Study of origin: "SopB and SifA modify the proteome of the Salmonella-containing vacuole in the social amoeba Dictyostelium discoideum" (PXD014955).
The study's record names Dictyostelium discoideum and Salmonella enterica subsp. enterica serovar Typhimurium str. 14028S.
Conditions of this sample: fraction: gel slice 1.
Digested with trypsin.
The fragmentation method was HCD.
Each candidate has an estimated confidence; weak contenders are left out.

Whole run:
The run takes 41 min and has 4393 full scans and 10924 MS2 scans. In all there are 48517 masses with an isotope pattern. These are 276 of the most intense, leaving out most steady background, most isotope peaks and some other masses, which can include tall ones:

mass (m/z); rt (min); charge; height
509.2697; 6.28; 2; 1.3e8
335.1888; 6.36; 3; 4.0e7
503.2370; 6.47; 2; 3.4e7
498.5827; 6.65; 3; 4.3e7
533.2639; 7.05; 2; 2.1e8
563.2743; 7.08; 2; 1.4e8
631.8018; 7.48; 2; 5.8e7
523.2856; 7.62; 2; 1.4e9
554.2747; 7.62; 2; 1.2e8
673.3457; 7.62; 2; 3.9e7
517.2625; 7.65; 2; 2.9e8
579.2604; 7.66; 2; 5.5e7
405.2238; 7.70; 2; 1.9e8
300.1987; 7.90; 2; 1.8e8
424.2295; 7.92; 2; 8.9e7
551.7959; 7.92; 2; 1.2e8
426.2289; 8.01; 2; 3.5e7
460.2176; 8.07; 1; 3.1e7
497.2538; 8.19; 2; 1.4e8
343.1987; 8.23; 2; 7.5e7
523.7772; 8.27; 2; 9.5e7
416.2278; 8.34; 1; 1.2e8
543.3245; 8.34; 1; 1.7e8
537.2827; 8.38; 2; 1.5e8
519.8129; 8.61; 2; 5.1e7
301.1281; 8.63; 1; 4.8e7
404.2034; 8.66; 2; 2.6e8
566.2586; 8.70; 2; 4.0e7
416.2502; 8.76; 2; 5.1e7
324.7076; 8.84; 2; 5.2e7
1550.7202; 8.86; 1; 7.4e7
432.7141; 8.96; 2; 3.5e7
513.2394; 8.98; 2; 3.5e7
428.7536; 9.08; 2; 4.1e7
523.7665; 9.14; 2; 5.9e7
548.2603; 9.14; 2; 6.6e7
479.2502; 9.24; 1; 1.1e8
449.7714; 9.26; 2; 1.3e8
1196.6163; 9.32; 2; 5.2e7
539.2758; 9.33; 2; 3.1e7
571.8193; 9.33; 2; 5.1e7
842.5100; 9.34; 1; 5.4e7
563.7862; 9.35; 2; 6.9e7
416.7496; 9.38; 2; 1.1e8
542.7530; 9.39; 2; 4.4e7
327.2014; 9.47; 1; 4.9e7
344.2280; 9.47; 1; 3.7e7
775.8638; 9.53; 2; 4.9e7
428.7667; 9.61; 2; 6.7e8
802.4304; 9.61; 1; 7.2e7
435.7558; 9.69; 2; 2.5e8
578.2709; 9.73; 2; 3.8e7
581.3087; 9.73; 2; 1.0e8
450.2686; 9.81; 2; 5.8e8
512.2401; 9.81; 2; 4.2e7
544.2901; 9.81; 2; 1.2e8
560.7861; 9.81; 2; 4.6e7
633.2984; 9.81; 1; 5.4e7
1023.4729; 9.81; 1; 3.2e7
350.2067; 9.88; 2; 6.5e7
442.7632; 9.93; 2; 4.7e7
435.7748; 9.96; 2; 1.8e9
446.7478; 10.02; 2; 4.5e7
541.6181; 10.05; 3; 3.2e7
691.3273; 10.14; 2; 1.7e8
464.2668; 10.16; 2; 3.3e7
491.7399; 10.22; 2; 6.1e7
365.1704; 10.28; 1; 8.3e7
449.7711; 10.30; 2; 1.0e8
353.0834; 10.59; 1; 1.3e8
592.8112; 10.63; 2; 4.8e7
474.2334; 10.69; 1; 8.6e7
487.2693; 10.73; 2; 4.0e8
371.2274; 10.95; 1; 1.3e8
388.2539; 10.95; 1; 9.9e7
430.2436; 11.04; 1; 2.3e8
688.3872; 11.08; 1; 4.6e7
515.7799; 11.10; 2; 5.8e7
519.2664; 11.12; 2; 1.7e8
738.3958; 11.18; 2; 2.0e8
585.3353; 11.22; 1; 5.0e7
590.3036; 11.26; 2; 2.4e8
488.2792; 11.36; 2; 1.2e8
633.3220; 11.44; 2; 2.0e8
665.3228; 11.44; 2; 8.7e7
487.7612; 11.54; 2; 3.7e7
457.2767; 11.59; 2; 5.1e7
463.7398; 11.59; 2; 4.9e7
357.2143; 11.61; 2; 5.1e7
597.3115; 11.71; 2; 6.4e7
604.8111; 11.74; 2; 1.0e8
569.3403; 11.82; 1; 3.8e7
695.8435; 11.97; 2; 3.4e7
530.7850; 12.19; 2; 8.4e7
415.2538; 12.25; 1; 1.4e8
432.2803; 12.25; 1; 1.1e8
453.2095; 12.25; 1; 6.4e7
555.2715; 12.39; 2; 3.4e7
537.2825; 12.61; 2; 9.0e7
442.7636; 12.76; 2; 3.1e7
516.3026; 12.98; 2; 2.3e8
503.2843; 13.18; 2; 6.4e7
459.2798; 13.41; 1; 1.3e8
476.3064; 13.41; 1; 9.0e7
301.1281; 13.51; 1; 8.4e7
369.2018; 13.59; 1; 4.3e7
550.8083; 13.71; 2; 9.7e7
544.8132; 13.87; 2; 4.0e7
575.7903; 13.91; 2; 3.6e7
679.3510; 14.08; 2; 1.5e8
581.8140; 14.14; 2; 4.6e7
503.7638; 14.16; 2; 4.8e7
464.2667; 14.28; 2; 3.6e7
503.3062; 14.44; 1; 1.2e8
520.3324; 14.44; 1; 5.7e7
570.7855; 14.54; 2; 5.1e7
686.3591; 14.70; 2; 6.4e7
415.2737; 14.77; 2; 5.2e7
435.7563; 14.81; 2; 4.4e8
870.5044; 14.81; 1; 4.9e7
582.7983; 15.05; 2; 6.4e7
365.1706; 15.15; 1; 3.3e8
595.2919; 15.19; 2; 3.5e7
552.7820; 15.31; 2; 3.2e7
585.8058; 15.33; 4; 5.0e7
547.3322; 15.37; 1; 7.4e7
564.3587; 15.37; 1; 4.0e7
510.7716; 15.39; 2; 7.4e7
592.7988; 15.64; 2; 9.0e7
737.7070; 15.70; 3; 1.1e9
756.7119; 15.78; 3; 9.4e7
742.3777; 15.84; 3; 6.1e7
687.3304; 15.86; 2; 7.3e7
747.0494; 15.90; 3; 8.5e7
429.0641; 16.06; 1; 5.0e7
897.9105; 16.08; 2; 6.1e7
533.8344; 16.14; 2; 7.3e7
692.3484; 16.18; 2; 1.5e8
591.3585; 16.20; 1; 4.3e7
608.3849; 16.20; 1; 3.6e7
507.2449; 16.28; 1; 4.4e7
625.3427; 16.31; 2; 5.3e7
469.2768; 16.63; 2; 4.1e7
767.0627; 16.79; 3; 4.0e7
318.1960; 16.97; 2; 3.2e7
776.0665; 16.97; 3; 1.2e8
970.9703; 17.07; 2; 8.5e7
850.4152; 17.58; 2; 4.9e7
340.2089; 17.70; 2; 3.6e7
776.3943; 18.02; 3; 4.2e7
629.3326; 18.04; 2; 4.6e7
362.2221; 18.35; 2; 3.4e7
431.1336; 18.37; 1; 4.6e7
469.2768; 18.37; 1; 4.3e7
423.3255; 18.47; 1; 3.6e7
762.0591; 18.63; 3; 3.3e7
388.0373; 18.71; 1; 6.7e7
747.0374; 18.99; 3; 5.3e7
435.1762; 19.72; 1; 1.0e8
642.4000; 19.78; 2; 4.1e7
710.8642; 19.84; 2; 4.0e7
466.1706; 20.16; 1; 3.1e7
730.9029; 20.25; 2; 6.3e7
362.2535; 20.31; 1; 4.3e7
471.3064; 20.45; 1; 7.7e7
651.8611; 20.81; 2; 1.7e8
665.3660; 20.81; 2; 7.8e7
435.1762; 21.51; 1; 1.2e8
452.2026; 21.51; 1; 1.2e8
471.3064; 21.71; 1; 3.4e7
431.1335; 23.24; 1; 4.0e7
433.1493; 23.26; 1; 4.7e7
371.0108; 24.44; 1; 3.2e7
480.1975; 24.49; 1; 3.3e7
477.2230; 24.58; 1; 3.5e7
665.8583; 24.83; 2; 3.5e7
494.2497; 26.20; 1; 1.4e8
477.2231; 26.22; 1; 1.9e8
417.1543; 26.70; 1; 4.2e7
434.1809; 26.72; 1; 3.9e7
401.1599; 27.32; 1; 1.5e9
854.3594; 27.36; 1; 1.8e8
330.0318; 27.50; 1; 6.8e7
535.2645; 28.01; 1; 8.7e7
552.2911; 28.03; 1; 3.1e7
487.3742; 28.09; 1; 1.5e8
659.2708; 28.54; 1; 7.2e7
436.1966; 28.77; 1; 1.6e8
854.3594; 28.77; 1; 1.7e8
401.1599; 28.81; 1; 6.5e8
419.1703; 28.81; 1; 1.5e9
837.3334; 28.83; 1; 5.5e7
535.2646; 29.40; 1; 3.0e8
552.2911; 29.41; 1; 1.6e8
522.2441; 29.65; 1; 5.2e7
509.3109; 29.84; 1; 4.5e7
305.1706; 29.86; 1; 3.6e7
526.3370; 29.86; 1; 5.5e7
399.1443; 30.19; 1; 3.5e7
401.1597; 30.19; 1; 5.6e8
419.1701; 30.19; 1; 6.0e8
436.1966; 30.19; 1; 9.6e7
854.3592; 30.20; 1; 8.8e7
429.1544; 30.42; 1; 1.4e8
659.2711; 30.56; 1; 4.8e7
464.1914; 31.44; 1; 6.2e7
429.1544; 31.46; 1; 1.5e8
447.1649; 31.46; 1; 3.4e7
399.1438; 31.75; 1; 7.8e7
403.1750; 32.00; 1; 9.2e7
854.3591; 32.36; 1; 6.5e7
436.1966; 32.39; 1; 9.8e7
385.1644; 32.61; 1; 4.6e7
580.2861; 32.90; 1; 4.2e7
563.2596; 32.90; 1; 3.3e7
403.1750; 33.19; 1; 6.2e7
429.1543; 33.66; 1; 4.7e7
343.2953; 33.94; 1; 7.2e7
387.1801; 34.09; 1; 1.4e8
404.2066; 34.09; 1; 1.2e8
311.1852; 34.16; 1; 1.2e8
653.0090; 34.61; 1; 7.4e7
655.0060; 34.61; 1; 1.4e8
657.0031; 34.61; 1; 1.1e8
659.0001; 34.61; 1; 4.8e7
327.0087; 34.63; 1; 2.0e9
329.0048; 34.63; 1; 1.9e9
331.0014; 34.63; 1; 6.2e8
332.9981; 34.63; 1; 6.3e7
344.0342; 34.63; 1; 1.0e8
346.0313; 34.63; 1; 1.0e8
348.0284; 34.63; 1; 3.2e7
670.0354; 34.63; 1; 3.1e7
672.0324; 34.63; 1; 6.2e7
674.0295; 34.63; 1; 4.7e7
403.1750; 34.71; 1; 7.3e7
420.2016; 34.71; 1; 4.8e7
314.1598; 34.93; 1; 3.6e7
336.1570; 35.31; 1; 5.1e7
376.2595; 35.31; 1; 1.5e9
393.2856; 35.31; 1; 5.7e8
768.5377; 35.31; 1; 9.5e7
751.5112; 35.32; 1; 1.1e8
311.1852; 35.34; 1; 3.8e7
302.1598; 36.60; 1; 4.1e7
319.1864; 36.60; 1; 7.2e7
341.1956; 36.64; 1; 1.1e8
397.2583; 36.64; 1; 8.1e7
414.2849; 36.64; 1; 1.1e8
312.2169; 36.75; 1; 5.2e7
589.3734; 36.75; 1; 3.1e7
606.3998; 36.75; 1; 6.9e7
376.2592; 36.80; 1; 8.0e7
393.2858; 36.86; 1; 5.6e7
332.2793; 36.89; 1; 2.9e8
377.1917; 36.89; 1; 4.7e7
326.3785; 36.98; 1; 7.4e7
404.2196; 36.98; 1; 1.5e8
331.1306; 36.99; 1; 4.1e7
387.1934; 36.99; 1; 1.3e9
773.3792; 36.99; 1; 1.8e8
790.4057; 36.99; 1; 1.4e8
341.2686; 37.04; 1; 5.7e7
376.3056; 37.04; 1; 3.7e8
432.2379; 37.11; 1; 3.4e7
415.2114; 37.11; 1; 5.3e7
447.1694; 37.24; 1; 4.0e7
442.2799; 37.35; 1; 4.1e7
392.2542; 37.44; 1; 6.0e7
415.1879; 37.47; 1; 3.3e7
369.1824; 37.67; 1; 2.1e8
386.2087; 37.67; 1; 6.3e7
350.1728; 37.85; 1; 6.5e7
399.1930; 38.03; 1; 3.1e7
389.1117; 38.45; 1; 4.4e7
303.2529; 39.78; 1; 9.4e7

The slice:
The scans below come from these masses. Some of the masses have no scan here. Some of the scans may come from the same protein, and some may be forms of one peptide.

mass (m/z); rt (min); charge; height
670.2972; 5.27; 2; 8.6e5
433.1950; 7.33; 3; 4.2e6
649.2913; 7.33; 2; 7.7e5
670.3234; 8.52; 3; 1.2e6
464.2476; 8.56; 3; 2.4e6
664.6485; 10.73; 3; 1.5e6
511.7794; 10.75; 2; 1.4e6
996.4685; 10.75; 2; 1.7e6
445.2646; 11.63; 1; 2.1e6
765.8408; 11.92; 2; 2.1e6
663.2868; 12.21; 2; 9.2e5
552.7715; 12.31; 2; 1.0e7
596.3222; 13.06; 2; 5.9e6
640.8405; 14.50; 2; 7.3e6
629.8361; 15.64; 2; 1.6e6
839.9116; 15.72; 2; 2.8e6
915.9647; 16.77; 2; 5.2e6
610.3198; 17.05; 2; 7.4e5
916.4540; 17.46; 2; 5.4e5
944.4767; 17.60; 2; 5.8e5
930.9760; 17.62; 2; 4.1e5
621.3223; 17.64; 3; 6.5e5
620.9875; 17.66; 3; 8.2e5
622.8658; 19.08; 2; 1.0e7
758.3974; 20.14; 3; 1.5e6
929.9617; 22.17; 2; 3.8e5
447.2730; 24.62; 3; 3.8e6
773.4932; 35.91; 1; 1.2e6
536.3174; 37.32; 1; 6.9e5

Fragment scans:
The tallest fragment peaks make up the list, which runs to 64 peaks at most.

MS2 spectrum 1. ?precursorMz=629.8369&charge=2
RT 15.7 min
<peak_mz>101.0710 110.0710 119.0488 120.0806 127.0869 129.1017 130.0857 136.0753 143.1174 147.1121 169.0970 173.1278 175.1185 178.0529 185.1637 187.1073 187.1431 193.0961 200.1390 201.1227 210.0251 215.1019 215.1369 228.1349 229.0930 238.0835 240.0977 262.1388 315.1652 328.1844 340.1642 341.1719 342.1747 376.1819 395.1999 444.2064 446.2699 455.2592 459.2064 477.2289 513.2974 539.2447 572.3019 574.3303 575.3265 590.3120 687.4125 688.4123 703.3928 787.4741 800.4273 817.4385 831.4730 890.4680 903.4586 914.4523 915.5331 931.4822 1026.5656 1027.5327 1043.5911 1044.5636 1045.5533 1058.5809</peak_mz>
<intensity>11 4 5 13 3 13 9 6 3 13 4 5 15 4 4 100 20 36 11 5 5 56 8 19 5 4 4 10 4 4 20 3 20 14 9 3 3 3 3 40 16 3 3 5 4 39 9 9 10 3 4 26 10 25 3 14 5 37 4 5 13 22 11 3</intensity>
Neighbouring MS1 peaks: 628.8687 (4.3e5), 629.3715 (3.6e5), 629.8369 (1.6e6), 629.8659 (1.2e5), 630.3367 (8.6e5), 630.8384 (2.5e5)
Top candidate: DVINNLLTNDK - 99%
Matched peaks:
129.1017: y1-H2O+
130.0857: y1-NH3+
147.1121: y1+
187.1073: a2+
187.1431: internal LT-CO
200.1390: internal IN-CO
215.1019: b2+
215.1369: internal LT
228.1349: internal IN
229.0930: internal NN
262.1388: y2+
328.1844: b3+
342.1747: internal INN
376.1819: y3+
444.2064: internal LTND
455.2592: internal INNL
477.2289: y4+
539.2447: b5-NH3+
572.3019: y5-H2O+
590.3120: y5+
703.3928: y6+
817.4385: y7+
914.4523: y8-NH3+
931.4822: y8+
1027.5327: y9-NH3+
1044.5636: y9+

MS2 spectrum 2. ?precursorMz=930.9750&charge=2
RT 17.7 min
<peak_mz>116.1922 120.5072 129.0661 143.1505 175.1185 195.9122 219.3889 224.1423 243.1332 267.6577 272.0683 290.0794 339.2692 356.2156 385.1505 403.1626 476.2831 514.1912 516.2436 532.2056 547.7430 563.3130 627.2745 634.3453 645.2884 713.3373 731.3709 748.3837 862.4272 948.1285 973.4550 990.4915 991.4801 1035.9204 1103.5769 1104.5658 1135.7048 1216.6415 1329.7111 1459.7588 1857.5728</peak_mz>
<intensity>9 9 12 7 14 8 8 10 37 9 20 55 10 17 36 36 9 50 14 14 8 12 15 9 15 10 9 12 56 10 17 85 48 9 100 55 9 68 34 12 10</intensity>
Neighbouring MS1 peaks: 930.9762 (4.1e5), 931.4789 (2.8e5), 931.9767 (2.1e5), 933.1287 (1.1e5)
Top candidate: EC[Carbamidomethyl]LELLLQNNASTSLR - 99%
Matched peaks:
175.1185: y1+
243.1332: internal LE
272.0683: b2-H2O+
290.0794: b2+
356.2156: internal LEL
385.1505: b3-H2O+
403.1626: b3+
476.2831: y4+
514.1912: b4-H2O+
516.2436: internal C[Carbamidomethyl]LEL
532.2056: b4+
563.3130: y5+
627.2745: b5-H2O+
634.3453: y6+
645.2884: b5+
731.3709: y7-NH3+
748.3837: y7+
862.4272: y8+
990.4915: y9+
1103.5769: y10+

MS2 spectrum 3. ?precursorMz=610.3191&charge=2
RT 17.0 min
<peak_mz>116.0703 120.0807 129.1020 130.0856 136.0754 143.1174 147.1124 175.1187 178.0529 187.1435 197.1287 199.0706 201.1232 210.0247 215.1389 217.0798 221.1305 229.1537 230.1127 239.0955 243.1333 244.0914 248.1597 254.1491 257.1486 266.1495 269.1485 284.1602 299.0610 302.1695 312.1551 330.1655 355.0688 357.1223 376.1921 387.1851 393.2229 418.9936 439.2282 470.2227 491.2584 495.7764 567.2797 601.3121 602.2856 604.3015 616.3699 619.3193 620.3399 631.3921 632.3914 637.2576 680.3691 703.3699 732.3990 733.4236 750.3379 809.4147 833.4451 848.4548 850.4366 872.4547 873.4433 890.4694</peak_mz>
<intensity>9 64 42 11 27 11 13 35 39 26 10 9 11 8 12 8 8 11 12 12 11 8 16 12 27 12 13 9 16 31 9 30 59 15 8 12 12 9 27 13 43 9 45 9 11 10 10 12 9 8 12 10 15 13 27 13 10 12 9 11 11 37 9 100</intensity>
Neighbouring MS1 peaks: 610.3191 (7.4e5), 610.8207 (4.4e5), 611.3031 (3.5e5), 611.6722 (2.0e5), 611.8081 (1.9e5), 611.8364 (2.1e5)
Top candidate: [Formyl]-STIGTIQGWTK - 75%; else S[Formyl]TIGTIQGWTK - 10%; else ST[Formyl]IGTIQGWTK - 5%
Same sequence; the site is what is uncertain.
Matched peaks, taking the likeliest candidate:
129.1020: y1-H2O+
130.0856: y1-NH3+
147.1124: y1+
199.0706: b2-H2O+
217.0798: b2+
248.1597: y2+
302.1695: a3+
312.1551: b3-H2O+
330.1655: b3+
387.1851: b4+
470.2227: b5-H2O+
491.2584: y4+
601.3121: b6+
602.2856: y5-NH3+
619.3193: y5+
732.3990: y6+
833.4451: y7+
872.4547: y8-H2O+
873.4433: y8-NH3+
890.4694: y8+

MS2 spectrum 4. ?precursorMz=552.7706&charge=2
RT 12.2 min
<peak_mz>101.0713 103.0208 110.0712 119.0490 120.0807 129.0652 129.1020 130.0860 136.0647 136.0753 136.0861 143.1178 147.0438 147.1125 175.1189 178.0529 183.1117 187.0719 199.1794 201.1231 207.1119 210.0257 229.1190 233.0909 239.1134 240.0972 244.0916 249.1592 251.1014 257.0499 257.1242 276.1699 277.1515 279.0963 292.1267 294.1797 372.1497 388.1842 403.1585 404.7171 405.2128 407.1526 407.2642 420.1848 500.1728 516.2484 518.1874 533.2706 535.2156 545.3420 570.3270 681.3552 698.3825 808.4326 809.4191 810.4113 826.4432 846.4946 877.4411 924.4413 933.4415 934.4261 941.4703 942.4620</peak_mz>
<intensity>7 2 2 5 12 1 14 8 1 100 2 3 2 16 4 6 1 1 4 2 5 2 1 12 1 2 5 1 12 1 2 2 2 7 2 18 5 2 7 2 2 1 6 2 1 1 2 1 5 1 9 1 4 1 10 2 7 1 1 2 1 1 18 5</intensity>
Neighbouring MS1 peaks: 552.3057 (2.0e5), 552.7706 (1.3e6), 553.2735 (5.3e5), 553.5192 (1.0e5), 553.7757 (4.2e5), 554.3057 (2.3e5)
Top candidate: YDQQYLFK - 99%
Matched peaks:
101.0713: immonium Q
120.0807: immonium F
129.1020: y1-H2O+
130.0860: y1-NH3+
136.0753: immonium Y
147.1125: y1+
244.0916: internal DQ
251.1014: a2+
257.1242: internal QQ
276.1699: y2-H2O+
277.1515: y2-NH3+
279.0963: b2+
292.1267: internal QY
294.1797: y2+
372.1497: internal DQQ
405.2128: y6-NH3++
407.1526: b3+
407.2642: y3+
420.1848: internal QQY
518.1874: b4-NH3+
533.2706: internal QQYL
535.2156: b4+
570.3270: y4+
681.3552: y5-NH3+
698.3825: y5+
809.4191: y6-NH3+
826.4432: y6+
924.4413: y7-NH3+
941.4703: y7+

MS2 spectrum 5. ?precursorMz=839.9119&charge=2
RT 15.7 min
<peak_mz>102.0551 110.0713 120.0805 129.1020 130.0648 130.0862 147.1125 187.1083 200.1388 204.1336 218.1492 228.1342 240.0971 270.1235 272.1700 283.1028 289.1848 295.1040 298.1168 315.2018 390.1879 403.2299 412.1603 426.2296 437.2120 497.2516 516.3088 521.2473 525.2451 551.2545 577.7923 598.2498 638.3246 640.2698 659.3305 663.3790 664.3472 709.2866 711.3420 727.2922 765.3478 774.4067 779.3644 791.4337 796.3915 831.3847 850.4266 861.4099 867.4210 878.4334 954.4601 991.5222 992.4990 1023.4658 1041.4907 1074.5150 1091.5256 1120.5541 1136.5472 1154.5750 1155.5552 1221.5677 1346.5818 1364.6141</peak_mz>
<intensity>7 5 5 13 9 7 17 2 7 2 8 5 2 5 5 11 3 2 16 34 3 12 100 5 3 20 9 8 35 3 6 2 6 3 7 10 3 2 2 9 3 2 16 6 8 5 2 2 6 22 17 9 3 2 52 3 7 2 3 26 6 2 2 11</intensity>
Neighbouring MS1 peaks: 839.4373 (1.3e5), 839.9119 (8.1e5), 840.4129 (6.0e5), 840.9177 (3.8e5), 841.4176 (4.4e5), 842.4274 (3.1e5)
Top candidate: [Gln->pyro-Glu]-QWNLLSSAHNTEPAK - 99%
Matched peaks:
102.0551: immonium E
110.0713: immonium H
129.1020: y1-H2O+
130.0862: y1-NH3+
147.1125: y1+
200.1388: y2-H2O+
218.1492: y2+
228.1342: internal NL
270.1235: a2+
298.1168: b2+
315.2018: y3+
390.1879: y7-NH3++
412.1603: b3+
426.2296: y4-H2O+
497.2516: a4+
521.2473: y10++
525.2451: b4+
577.7923: y11++
638.3246: b5+
659.3305: y6+
779.3644: y7-NH3+
796.3915: y7+
867.4210: y8+
954.4601: y9+
1041.4907: y10+
1154.5750: y11+
1364.6141: b12+

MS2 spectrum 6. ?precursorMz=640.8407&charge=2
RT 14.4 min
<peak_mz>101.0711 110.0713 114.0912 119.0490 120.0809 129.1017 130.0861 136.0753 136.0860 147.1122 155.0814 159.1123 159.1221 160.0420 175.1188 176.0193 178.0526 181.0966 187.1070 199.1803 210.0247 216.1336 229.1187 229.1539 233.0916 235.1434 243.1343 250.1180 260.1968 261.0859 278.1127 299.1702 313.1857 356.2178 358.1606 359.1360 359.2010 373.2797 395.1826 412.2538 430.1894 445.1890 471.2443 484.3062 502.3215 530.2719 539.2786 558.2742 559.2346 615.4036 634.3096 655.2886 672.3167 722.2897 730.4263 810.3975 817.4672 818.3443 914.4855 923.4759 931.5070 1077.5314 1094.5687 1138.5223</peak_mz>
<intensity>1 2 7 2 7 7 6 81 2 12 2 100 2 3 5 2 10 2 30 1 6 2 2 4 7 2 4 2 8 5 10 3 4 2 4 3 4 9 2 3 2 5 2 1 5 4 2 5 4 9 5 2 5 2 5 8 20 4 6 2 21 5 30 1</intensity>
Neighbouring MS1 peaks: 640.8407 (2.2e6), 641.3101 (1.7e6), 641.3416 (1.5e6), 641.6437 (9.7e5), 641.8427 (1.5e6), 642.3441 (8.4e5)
Top candidate: SVYNSDLELIK - 99%
Matched peaks:
129.1017: y1-H2O+
130.0861: y1-NH3+
136.0753: immonium Y
147.1122: y1+
159.1123: a2+
187.1070: b2+
229.1187: internal DL
243.1343: internal LE
250.1180: internal YN-CO
260.1968: y2+
278.1127: internal YN
356.2178: internal LEL
358.1606: internal DLE
373.2797: y3+
430.1894: internal NSDL
445.1890: internal SDLE
471.2443: internal DLEL
484.3062: y4-H2O+
502.3215: y4+
539.2786: y9-NH3++
615.4036: y5+
730.4263: y6+
817.4672: y7+
914.4855: y8-NH3+
931.5070: y8+
1094.5687: y9+

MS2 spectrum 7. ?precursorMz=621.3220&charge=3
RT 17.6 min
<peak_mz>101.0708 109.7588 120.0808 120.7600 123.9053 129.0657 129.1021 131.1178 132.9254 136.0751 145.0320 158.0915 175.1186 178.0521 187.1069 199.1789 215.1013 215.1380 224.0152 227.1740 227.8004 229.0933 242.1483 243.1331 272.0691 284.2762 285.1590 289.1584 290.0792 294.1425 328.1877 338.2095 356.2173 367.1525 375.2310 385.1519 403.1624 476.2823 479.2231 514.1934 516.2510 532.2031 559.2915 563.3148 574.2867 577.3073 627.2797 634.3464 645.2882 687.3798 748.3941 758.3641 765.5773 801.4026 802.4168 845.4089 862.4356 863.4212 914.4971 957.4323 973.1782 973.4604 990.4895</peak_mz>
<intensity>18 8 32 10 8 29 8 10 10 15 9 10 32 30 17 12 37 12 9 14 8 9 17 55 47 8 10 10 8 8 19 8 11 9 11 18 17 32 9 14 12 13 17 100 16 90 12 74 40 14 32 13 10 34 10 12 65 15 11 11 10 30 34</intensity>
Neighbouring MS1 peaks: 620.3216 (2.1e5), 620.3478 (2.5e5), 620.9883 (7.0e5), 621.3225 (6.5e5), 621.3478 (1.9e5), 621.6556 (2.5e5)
Top candidate: EC[Carbamidomethyl]LELLLQNNASTSLR with an M+1 precursor - 99%
Matched peaks:
101.0708: immonium Q
158.0915: y1-NH3+
175.1186: y1+
199.1789: internal LL-CO
215.1380: internal LE-CO
227.1740: internal LL
229.0933: internal NN
242.1483: internal LQ
243.1331: internal LE
272.0691: b2-H2O+
290.0792: b2+
356.2173: internal LEL
375.2310: y3+
385.1519: b3-H2O+
403.1624: b3+
476.2823: y4+
514.1934: b4-H2O+
532.2031: b4+
563.3148: y5+
627.2797: b5-H2O+
634.3464: y6+
645.2882: b5+
748.3941: y7+
758.3641: b6+
845.4089: y8-NH3+
862.4356: y8+
973.4604: y9-NH3+
990.4895: y9+

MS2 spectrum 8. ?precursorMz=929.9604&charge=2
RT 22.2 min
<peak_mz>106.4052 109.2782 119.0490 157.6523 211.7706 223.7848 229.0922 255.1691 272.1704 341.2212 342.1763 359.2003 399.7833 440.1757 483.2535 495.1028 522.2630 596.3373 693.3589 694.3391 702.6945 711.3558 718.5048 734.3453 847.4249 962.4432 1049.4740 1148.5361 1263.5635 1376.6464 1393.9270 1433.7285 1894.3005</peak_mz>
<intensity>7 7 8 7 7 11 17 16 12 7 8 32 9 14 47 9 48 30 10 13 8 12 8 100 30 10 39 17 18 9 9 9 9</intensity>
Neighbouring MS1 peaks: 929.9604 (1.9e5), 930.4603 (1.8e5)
Top candidate: [Formyl]-IINNLDVSDIPDYSPR - 85%; else something unlisted - 15%
Matched peaks:
229.0922: internal NN
255.1691: b2+
272.1704: y2+
341.2212: a3+
342.1763: y3-NH3+
359.2003: y3+
483.2535: b4+
522.2630: y4+
596.3373: b5+
693.3589: b6-H2O+
694.3391: b6-NH3+
711.3558: b6+
734.3453: y6+
847.4249: y7+
962.4432: y8+
1049.4740: y9+
1148.5361: y10+
1263.5635: y11+
1376.6464: y12+

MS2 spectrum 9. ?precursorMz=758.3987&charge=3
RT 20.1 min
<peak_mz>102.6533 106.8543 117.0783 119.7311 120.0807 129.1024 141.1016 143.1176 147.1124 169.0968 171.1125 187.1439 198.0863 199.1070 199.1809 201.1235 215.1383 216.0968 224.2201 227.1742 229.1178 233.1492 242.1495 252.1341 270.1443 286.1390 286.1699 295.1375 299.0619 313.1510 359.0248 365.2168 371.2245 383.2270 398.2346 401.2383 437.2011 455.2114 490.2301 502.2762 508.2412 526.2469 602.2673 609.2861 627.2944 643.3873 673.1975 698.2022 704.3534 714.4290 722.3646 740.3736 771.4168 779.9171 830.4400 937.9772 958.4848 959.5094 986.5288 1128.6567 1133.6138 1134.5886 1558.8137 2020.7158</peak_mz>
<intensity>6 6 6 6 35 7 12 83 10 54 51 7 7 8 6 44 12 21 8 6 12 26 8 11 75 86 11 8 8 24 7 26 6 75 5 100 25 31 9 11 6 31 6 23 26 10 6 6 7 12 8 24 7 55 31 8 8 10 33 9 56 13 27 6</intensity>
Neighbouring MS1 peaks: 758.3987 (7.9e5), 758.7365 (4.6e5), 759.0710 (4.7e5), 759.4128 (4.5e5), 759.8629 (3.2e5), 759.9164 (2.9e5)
Top candidate: GLDINTTPTNIFGQSVLHFAK - 99%
Matched peaks:
120.0807: immonium F
129.1024: y1-H2O+
143.1176: a2+
147.1124: y1+
171.1125: b2+
198.0863: internal NT-H2O
199.1070: internal TP
201.1235: y2-NH3+
216.0968: internal NT
229.1178: internal LD
286.1390: b3+
295.1375: internal PTN-H2O
313.1510: internal PTN
365.2168: y3+
401.2383: y7++
502.2762: y4+
714.4290: y6+
771.4168: y14-NH3++
779.9171: y14++
830.4400: y15++
937.9772: y17++
986.5288: y9+
1133.6138: y10+
1558.8137: y14+

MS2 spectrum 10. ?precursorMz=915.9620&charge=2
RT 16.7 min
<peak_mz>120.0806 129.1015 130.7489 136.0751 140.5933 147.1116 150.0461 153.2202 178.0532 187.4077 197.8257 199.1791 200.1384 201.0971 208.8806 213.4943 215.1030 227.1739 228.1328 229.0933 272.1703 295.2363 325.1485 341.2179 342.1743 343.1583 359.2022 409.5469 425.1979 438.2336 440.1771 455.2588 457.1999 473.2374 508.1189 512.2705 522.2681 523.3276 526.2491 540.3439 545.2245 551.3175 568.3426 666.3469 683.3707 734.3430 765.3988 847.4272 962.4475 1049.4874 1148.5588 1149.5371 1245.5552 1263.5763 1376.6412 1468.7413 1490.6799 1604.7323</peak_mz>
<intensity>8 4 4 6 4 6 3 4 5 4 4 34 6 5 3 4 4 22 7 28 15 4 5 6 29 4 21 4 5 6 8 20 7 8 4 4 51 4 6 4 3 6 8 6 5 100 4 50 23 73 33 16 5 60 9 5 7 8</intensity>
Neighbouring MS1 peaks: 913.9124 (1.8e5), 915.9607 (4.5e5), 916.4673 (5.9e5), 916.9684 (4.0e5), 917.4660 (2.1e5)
Compared with scan 8, the neutral mass is about 28.00 Da lighter. Shared peaks include that scan's y3+, y4+, y6+, y7+, y8+, y9+, y10+ and y11+. Shifted by that mass: that scan's b2+ to 227.1739, b4+ to 455.2588, b5+ to 568.3426, b6+ to 683.3707.
Top candidate: IINNLDVSDIPDYSPR - 99%
Matched peaks:
136.0751: immonium Y
199.1791: a2+
200.1384: internal IN-CO
201.0971: internal NN-CO
215.1030: internal DV
227.1739: b2+
228.1328: internal IN
229.0933: internal NN
272.1703: y2+
341.2179: b3+
342.1743: y3-NH3+
343.1583: internal NLD
359.2022: y3+
438.2336: b4-NH3+
455.2588: b4+
457.1999: internal NNLD
522.2681: y4+
540.3439: a5+
551.3175: b5-NH3+
568.3426: b5+
666.3469: b6-NH3+
683.3707: b6+
734.3430: y6+
847.4272: y7+
962.4475: y8+
1049.4874: y9+
1148.5588: y10+
1245.5552: y11-H2O+
1263.5763: y11+
1604.7323: y14+

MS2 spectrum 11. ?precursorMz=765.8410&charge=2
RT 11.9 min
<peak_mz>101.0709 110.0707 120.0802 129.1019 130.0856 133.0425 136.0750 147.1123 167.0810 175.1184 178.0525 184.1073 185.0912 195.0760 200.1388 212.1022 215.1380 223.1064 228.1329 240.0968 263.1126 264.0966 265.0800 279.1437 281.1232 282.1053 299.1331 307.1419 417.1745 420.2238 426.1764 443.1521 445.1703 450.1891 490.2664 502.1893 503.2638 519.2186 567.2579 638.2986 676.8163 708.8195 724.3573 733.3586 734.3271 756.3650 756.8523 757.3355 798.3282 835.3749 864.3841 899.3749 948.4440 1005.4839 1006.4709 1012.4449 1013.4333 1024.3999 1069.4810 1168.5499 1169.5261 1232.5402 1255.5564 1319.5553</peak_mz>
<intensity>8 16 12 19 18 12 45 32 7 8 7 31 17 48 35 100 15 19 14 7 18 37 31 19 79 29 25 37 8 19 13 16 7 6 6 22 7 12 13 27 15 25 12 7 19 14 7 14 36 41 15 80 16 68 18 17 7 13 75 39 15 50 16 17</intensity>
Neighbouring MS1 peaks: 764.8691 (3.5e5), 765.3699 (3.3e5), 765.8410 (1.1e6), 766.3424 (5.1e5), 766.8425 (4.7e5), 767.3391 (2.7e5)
Top candidate: NPSYGLTC[Carbamidomethyl]AM[Oxidation]LC[Carbamidomethyl]K - 99%
Matched peaks:
129.1019: y1-H2O+
130.0856: y1-NH3+
133.0425: immonium C(cam)
136.0750: immonium Y
147.1123: y1+
167.0810: internal PS-H2O
184.1073: a2+
185.0912: internal PS
195.0760: b2-NH3+
212.1022: b2+
215.1380: internal LT
281.1232: b3-H2O+
282.1053: b3-NH3+
299.1331: b3+
307.1419: y2+
420.2238: y3+
445.1703: b4-NH3+
450.1891: y7++
502.1893: b5-NH3+
503.2638: y4-CH4SO+
519.2186: b5+
567.2579: y4+
638.2986: y5+
676.8163: y12-CH4SO++
708.8195: y12++
734.3271: y6-CH4SO+
798.3282: y6+
835.3749: y7-CH4SO+
899.3749: y7+
1005.4839: y9-CH4SO+
1069.4810: y9+
1168.5499: y10-CH4SO+
1232.5402: y10+

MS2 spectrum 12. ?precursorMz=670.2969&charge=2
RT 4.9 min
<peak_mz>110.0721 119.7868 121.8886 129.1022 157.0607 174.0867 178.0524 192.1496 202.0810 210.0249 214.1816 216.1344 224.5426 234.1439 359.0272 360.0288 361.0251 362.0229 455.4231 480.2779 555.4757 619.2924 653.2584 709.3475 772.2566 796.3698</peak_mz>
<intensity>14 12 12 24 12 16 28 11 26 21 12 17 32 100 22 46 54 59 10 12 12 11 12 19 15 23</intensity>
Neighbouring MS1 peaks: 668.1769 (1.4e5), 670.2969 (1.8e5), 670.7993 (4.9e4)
Top candidate: NSNNNSDNFVSK - 90%
Matched peaks:
129.1022: y1-H2O+
174.0867: a2+
202.0810: b2+
216.1344: y2-H2O+
234.1439: y2+
480.2779: y4+
709.3475: y6+
796.3698: y7+

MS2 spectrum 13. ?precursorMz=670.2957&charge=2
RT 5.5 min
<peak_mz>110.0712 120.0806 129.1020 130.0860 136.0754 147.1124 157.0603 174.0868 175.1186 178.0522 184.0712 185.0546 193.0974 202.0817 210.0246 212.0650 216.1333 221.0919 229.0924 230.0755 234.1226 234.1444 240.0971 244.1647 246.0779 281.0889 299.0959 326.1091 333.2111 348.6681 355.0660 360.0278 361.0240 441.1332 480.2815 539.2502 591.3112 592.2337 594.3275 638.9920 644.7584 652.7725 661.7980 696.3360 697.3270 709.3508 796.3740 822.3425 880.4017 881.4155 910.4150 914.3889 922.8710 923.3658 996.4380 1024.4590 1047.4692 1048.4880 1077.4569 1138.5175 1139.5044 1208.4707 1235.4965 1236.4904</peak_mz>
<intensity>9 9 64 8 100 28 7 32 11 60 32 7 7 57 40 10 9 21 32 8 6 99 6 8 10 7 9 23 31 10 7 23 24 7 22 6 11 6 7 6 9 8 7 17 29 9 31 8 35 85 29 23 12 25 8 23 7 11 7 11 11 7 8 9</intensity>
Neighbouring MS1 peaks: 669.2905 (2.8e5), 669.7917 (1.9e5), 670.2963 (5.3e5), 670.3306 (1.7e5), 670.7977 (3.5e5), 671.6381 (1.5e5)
The same precursor as scan 12. Recurring here: scan 12's b2+, y2+, y4+, y6+ and y7+.
Top candidate: NSNNNSDNFVSK - 99%
Matched peaks:
120.0806: immonium F
129.1020: y1-H2O+
130.0860: y1-NH3+
147.1124: y1+
174.0868: a2+
184.0712: b2-H2O+
185.0546: b2-NH3+
202.0817: b2+
216.1333: y2-H2O+
234.1444: y2+
299.0959: b3-NH3+
333.2111: y3+
480.2815: y4+
594.3275: y5+
709.3508: y6+
796.3740: y7+
910.4150: y8+
1024.4590: y9+
1138.5175: y10+

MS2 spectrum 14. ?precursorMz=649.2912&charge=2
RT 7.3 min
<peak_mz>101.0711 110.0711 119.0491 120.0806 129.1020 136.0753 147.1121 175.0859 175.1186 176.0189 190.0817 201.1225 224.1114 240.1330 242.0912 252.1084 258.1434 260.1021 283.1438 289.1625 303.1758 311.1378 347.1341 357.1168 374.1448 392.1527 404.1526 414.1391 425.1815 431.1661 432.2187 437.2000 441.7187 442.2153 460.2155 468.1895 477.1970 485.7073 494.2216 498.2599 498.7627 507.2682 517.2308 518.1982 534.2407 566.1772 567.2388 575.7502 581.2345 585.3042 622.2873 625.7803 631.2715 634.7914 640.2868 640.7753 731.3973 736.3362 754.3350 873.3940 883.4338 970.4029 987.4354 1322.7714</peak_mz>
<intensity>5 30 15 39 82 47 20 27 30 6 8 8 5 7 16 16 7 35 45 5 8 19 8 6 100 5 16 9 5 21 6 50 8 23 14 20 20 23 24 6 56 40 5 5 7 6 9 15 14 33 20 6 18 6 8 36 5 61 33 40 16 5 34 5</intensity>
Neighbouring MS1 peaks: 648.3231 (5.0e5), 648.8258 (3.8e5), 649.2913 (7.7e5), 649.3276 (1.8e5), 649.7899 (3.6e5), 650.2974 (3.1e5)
Top candidate: FYNHNDAFNR - 99%
Matched peaks:
110.0711: immonium H
120.0806: immonium F
136.0753: immonium Y
175.1186: y1+
224.1114: internal NH-CO
252.1084: internal NH
283.1438: a2+
289.1625: y2+
311.1378: b2+
425.1815: b3+
437.2000: y7++
485.7073: y8-NH3++
494.2216: y8++
507.2682: y4+
567.2388: y9-NH3++
575.7502: y9++
622.2873: y5+
640.2868: precursor-H2O++
640.7753: precursor-NH3++
736.3362: y6+
873.3940: y7+
970.4029: y8-NH3+
987.4354: y8+

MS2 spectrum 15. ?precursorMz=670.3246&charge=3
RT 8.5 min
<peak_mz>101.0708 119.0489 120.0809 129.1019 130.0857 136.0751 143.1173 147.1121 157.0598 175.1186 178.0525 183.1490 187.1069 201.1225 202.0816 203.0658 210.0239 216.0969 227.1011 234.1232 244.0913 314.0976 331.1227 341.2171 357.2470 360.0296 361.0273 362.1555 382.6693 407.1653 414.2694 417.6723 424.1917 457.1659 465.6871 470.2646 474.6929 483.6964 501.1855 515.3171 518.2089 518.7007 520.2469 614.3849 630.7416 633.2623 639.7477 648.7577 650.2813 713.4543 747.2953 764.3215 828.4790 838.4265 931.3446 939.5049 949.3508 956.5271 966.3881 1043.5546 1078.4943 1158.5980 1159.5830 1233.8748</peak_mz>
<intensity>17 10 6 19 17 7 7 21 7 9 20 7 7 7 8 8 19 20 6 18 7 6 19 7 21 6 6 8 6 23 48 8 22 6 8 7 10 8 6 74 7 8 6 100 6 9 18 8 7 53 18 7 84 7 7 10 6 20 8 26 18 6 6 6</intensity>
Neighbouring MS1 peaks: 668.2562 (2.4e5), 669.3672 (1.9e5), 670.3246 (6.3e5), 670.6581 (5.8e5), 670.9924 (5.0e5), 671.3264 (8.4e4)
Top candidate: QGHTPENSDSQDVVTGPIK - 99%
Matched peaks:
101.0708: a1+
129.1019: y1-H2O+
130.0857: y1-NH3+
147.1121: y1+
201.1225: internal VT
202.0816: internal NS
203.0658: internal SD
216.0969: internal SQ
227.1011: internal PE
244.0913: internal EN
331.1227: internal ENS
357.2470: y3+
382.6693: b7++
407.1653: b4-NH3+
414.2694: y4+
417.6723: b8-NH3++
424.1917: b4+
470.2646: y9-NH3++
474.6929: b9-H2O++
483.6964: b9++
515.3171: y5+
518.2089: b10-H2O++
518.7007: b10-NH3++
614.3849: y6+
633.2623: b6-NH3+
639.7477: b12-H2O++
648.7577: b12++
650.2813: b6+
713.4543: y7+
747.2953: b7-NH3+
764.3215: b7+
828.4790: y8+
939.5049: y9-NH3+
949.3508: b9-NH3+
956.5271: y9+
966.3881: b9+
1043.5546: y10+
1158.5980: y11+

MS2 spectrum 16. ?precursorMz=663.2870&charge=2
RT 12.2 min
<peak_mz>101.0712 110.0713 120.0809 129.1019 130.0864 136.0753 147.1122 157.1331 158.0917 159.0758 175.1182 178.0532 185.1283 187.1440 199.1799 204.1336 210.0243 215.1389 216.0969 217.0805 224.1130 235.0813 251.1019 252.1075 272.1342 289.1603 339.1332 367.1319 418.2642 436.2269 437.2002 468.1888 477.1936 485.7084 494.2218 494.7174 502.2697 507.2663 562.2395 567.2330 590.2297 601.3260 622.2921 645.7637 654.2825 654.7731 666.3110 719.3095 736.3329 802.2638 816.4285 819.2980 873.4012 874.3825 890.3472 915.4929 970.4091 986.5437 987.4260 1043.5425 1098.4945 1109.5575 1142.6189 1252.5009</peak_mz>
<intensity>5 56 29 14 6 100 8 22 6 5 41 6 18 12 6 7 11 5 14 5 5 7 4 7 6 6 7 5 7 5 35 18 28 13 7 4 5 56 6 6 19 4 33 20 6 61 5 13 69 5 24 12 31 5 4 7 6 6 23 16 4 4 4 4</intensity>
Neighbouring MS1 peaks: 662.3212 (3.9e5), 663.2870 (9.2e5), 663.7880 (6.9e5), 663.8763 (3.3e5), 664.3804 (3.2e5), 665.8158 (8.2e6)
Compared with scan 14, this peptide measures about 27.99 Da heavier. Recurring here: that scan's y2+, y4+, y5+, y6+, y7+, y7++, y8+ and y8++. Moved by the same mass: that scan's b2+ to 339.1332.
Top candidate: [Formyl]-FYNHNDAFNR - 85%; else something unlisted - 15%
Matched peaks:
110.0713: immonium H
120.0809: immonium F
136.0753: immonium Y
158.0917: y1-NH3+
175.1182: y1+
224.1130: internal NH-CO
252.1075: internal NH
272.1342: y2-NH3+
289.1603: y2+
339.1332: b2+
367.1319: internal HND
436.2269: y3+
437.2002: y7++
485.7084: y8-NH3++
494.2218: y8++
507.2663: y4+
562.2395: a4+
590.2297: b4+
622.2921: y5+
654.2825: precursor-H2O++
654.7731: precursor-NH3++
719.3095: y6-NH3+
736.3329: y6+
819.2980: b6+
873.4012: y7+
890.3472: b7+
970.4091: y8-NH3+
987.4260: y8+

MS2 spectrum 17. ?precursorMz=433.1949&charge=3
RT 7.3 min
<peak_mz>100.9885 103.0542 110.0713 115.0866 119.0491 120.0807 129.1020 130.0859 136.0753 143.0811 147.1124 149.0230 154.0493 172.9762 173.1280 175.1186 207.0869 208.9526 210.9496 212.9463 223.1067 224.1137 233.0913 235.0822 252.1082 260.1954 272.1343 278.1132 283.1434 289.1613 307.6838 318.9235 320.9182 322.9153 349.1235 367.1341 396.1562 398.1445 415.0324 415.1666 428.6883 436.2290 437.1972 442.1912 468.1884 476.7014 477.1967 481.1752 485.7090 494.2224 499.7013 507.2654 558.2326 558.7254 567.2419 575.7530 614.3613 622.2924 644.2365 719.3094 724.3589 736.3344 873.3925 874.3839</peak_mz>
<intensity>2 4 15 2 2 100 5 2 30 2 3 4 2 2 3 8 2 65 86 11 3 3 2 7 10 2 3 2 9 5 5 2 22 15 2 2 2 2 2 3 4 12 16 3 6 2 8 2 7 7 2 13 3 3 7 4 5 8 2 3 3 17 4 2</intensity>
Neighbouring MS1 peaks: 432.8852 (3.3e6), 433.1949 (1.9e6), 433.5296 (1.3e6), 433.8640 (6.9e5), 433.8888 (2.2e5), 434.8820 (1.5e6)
The same neutral mass as scan 14, in a different charge state and at about the same time. The peaks in common include scan 14's y2+, y4+, y5+, y6+, y7+, y7++, y8++ and y9++.
Top candidate: FYNHNDAFNR - 99%
Matched peaks:
110.0713: immonium H
120.0807: immonium F
136.0753: immonium Y
175.1186: y1+
224.1137: internal NH-CO
252.1082: internal NH
272.1343: y2-NH3+
278.1132: internal YN
283.1434: a2+
289.1613: y2+
367.1341: internal HND
396.1562: b6++
428.6883: y7-NH3++
436.2290: y3+
437.1972: y7++
481.1752: internal NHND
485.7090: y8-NH3++
494.2224: y8++
507.2654: y4+
567.2419: y9-NH3++
575.7530: y9++
622.2924: y5+
719.3094: y6-NH3+
736.3344: y6+
873.3925: y7+

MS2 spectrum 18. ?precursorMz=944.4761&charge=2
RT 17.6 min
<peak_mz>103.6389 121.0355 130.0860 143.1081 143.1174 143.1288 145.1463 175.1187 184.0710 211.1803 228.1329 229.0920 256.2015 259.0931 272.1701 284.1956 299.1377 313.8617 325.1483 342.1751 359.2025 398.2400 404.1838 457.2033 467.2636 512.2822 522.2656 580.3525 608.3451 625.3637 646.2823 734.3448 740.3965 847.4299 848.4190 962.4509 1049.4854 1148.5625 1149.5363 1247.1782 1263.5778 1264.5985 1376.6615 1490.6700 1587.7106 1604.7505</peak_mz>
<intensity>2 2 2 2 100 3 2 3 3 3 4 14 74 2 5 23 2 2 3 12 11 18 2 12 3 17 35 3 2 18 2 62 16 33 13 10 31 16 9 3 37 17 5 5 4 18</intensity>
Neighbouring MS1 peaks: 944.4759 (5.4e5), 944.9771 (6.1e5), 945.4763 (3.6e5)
Against scan 10, the neutral mass is about 57.03 Da heavier. The peaks in common include scan 10's y4+, y6+, y7+, y8+, y9+, y10+, y11+ and y14+. Moved by the same mass: scan 10's b2+ to 284.1956, b3+ to 398.2400, b4+ to 512.2822, b5+ to 625.3637, b6+ to 740.3965.
Top candidate: [Carbamidomethyl]-IINNLDVSDIPDYSPR - 70%; else something unlisted - 30%
Matched peaks:
143.1174: a1+
175.1187: y1+
228.1329: internal IN
229.0920: internal NN
256.2015: a2+
272.1701: y2+
284.1956: b2+
342.1751: y3-NH3+
359.2025: y3+
398.2400: b3+
457.2033: internal NNLD
512.2822: b4+
522.2656: y4+
608.3451: b5-NH3+
625.3637: b5+
734.3448: y6+
740.3965: b6+
847.4299: y7+
962.4509: y8+
1049.4854: y9+
1148.5625: y10+
1263.5778: y11+
1376.6615: y12+
1587.7106: y14-NH3+
1604.7505: y14+

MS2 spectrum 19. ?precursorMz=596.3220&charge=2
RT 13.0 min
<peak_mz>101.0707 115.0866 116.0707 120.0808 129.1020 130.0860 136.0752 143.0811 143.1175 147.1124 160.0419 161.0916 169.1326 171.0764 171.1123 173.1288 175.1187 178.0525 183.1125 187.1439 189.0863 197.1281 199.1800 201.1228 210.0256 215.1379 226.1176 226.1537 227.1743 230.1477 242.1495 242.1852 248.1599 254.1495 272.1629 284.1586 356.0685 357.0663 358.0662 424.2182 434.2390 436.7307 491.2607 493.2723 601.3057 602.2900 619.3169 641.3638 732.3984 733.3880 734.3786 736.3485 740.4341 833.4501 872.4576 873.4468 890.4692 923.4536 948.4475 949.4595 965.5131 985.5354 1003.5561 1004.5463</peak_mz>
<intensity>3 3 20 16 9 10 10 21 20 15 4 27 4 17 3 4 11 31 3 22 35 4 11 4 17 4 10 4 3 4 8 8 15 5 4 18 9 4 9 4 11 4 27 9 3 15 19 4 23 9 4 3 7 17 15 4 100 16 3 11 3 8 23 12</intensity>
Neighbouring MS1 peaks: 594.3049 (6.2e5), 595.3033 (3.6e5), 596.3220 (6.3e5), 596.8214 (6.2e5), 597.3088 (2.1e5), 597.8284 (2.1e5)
Top candidate: STIGTIQGWTK - 99%
Matched peaks:
101.0707: immonium Q
129.1020: y1-H2O+
130.0860: y1-NH3+
143.1175: internal IG-CO
147.1124: y1+
161.0916: a2+
171.0764: b2-H2O+
171.1123: internal IG
187.1439: internal TI-CO
189.0863: b2+
197.1281: internal TI-H2O
215.1379: internal TI
230.1477: y2-H2O+
242.1495: internal IQ
248.1599: y2+
284.1586: b3-H2O+
434.2390: y3+
436.7307: y8-H2O++
491.2607: y4+
493.2723: y9-H2O++
601.3057: y5-H2O+
602.2900: y5-NH3+
619.3169: y5+
732.3984: y6+
833.4501: y7+
872.4576: y8-H2O+
873.4468: y8-NH3+
890.4692: y8+
985.5354: y9-H2O+
1003.5561: y9+

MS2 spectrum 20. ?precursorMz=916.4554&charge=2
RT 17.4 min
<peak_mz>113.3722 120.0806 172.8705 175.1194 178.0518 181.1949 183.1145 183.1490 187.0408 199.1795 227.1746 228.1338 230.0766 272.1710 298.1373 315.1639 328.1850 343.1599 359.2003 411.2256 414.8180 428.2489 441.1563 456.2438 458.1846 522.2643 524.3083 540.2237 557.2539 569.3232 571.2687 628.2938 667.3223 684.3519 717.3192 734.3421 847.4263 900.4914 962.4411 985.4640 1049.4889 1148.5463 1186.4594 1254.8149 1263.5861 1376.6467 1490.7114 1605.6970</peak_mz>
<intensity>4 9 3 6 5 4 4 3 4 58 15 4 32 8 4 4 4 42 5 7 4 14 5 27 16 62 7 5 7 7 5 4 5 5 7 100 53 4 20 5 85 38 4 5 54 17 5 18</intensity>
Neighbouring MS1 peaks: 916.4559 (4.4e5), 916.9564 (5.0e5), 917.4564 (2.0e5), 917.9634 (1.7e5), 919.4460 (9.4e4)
Against scan 10, this peptide measures about 0.99 Da heavier. Shared peaks include that scan's y3+, y4+, y6+, y7+, y8+, y9+, y10+ and y11+. Moved by the same mass: scan 10's b4+ to 456.2438, b5+ to 569.3232, b6+ to 684.3519.
Top candidate: IIN[Deamidated]NLDVSDIPDYSPR - 90%; else IINN[Deamidated]LDVSDIPDYSPR - 5%
Same sequence; the site is what is uncertain.
Matched peaks, taking the likeliest candidate:
175.1194: y1+
199.1795: a2+
227.1746: b2+
228.1338: internal NL
230.0766: internal N[Deamidated]N
272.1710: y2+
328.1850: internal LDV
343.1599: internal IN[Deamidated]N
359.2003: y3+
428.2489: a4+
456.2438: b4+
458.1846: internal N[Deamidated]NLD
522.2643: y4+
569.3232: b5+
667.3223: b6-NH3+
684.3519: b6+
717.3192: y6-NH3+
734.3421: y6+
847.4263: y7+
962.4411: y8+
985.4640: b9+
1049.4889: y9+
1148.5463: y10+
1263.5861: y11+
1376.6467: y12+
1490.7114: y13+

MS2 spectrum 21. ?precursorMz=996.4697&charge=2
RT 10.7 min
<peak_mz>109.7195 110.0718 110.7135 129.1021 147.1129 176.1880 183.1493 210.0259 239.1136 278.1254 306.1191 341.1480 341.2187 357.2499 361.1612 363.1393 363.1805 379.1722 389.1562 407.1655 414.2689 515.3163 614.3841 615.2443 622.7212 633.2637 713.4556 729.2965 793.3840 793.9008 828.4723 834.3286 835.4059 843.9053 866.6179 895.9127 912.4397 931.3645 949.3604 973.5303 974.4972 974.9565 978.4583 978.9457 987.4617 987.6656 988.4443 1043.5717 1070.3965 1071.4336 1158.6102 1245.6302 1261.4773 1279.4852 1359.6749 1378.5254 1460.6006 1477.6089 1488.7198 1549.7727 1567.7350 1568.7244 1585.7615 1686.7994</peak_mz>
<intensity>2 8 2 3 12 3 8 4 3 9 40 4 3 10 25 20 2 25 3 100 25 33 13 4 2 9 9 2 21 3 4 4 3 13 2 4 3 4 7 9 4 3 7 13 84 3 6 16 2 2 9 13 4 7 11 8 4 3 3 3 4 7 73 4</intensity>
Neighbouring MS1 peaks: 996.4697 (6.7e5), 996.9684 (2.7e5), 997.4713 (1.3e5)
Relative to scan 15, the neutral mass is about 17.03 Da lighter. Recurring here: scan 15's y3+, y4+, y5+, y6+, y7+, y8+, y10+ and y11+. Shifted by that mass: scan 15's b4+ to 407.1655, b6+ to 633.2637, b9+ to 949.3604.
Top candidate: [Gln->pyro-Glu]-QGHTPENSDSQDVVTGPIK - 99%
Matched peaks:
110.0718: immonium H
129.1021: y1-H2O+
147.1129: y1+
239.1136: internal HT
278.1254: a3+
306.1191: b3+
357.2499: y3+
379.1722: a4+
389.1562: b4-H2O+
407.1655: b4+
414.2689: y4+
515.3163: y5+
614.3841: y6+
615.2443: b6-H2O+
633.2637: b6+
713.4556: y7+
729.2965: b7-H2O+
793.3840: y15++
828.4723: y8+
834.3286: b8+
835.4059: y16-NH3++
843.9053: y16++
912.4397: y17++
931.3645: b9-H2O+
949.3604: b9+
987.4617: precursor-H2O++
1043.5717: y10+
1158.6102: y11+
1245.6302: y12+
1261.4773: b12-H2O+
1279.4852: b12+
1359.6749: y13+
1378.5254: b13+
1460.6006: b14-NH3+
1477.6089: b14+
1488.7198: y14+
1567.7350: y15-H2O+
1568.7244: y15-NH3+
1585.7615: y15+
1686.7994: y16+

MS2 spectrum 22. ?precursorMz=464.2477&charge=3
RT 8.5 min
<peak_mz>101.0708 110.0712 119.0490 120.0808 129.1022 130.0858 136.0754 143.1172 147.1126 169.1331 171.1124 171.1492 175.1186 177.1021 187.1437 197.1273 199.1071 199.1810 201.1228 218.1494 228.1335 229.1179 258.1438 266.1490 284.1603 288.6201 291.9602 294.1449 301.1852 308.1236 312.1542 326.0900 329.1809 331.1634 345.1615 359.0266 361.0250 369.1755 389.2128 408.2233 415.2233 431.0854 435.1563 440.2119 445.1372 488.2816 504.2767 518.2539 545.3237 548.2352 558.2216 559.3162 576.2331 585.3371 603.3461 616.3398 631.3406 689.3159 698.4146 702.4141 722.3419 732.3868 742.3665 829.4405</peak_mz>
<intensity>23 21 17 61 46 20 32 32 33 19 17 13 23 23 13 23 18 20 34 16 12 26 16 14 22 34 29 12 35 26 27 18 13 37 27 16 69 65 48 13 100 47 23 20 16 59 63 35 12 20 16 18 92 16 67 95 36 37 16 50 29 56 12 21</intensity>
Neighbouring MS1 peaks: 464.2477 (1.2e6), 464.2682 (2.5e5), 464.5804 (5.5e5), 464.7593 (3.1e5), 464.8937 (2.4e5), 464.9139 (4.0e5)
Top candidate: [Formyl]-HC[Carbamidomethyl]HLIVVGTQAK - 80%; else something unlisted - 20%
Matched peaks:
101.0708: immonium Q
110.0712: immonium H
129.1022: y1-H2O+
130.0858: y1-NH3+
147.1126: y1+
201.1228: y2-NH3+
218.1494: y2+
258.1438: internal VGT
288.6201: b4++
326.0900: b2+
329.1809: y3-NH3+
345.1615: b5++
435.1563: a3+
445.1372: b3-H2O+
504.2767: y5+
548.2352: a4+
558.2216: b4-H2O+
576.2331: b4+
585.3371: y6-H2O+
603.3461: y6+
689.3159: b5+
702.4141: y7+

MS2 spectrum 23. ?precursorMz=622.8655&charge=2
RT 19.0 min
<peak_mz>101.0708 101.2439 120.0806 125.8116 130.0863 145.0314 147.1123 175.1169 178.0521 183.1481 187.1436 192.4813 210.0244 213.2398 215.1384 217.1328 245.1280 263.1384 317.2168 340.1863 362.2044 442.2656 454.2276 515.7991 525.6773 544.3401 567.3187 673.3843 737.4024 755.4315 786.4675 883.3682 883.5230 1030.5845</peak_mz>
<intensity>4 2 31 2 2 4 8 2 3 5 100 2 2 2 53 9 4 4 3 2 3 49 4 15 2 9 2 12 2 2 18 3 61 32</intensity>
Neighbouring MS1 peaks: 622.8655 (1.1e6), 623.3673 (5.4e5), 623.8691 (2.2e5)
Top candidate: TIFPLENLGIK - 99%
Matched peaks:
120.0806: immonium F
130.0863: y1-NH3+
147.1123: y1+
187.1436: a2+
215.1384: b2+
217.1328: internal FP-CO
245.1280: internal FP
317.2168: y3+
340.1863: internal PLE
362.2044: b3+
442.2656: y8++
454.2276: internal PLEN
515.7991: y9++
544.3401: y5+
673.3843: y6+
786.4675: y7+
883.5230: y8+
1030.5845: y9+

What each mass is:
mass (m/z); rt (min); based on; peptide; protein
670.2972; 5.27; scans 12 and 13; NSNNNSDNFVSK; Poly [ADP-ribose] polymerase (Q54HY5)
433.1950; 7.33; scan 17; FYNHNDAFNR; Poly [ADP-ribose] polymerase (Q54HY5)
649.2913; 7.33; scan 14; FYNHNDAFNR; Poly [ADP-ribose] polymerase (Q54HY5)
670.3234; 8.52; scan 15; QGHTPENSDSQDVVTGPIK; Poly [ADP-ribose] polymerase (Q54HY5)
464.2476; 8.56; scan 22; [Formyl]-HC[Carbamidomethyl]HLIVVGTQAK (uncertain); Poly [ADP-ribose] polymerase (Q54HY5), if the peptide is right
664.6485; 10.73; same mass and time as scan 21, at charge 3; [Gln->pyro-Glu]-QGHTPENSDSQDVVTGPIK; Poly [ADP-ribose] polymerase (Q54HY5)
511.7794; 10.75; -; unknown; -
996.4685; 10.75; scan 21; [Gln->pyro-Glu]-QGHTPENSDSQDVVTGPIK; Poly [ADP-ribose] polymerase (Q54HY5)
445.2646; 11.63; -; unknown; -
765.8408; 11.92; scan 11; NPSYGLTC[Carbamidomethyl]AM[Oxidation]LC[Carbamidomethyl]K; Poly [ADP-ribose] polymerase (Q54HY5)
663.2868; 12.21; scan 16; [Formyl]-FYNHNDAFNR; Poly [ADP-ribose] polymerase (Q54HY5)
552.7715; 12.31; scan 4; YDQQYLFK; Poly [ADP-ribose] polymerase (Q54HY5)
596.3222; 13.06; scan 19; STIGTIQGWTK; Poly [ADP-ribose] polymerase (Q54HY5)
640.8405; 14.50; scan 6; SVYNSDLELIK; Poly [ADP-ribose] polymerase (Q54HY5)
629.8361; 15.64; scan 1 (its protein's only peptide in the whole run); DVINNLLTNDK; Uncharacterized protein (Q54BP0) (rests on one peptide)
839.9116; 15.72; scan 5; [Gln->pyro-Glu]-QWNLLSSAHNTEPAK; Poly [ADP-ribose] polymerase (Q54HY5)
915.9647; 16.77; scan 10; IINNLDVSDIPDYSPR; Poly [ADP-ribose] polymerase (Q54HY5)
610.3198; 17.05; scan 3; [Formyl]-STIGTIQGWTK (site uncertain); Poly [ADP-ribose] polymerase (Q54HY5)
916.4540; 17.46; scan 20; IIN[Deamidated]NLDVSDIPDYSPR (site uncertain); Poly [ADP-ribose] polymerase (Q54HY5)
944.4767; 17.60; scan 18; [Carbamidomethyl]-IINNLDVSDIPDYSPR (uncertain); Poly [ADP-ribose] polymerase (Q54HY5), if the peptide is right
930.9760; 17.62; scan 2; EC[Carbamidomethyl]LELLLQNNASTSLR; Poly [ADP-ribose] polymerase (Q54HY5)
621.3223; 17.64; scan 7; EC[Carbamidomethyl]LELLLQNNASTSLR with an M+1 precursor; Poly [ADP-ribose] polymerase (Q54HY5)
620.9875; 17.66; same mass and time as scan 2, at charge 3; EC[Carbamidomethyl]LELLLQNNASTSLR; Poly [ADP-ribose] polymerase (Q54HY5)
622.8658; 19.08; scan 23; TIFPLENLGIK; Poly [ADP-ribose] polymerase (Q54HY5)
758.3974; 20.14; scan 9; GLDINTTPTNIFGQSVLHFAK; Poly [ADP-ribose] polymerase (Q54HY5)
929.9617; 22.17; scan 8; [Formyl]-IINNLDVSDIPDYSPR; Poly [ADP-ribose] polymerase (Q54HY5)
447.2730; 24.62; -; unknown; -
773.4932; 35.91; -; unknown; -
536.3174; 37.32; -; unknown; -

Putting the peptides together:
- Scans 2, 3, 4, 5, 6, 7, 8, 9, 10, 11, 12, 13, 14, 15, 16, 17, 19, 20, 21 and 23: 12 peptides of Poly [ADP-ribose] polymerase (DDB_G0289141, Q54HY5). These scans cover residues 1133-1151, 1199-1214, 1277-1315, 1338-1352, 1367-1385, 1425-1467 and 1487-1498 of its 1803 residues. Scans 18 and 22 may belong here too.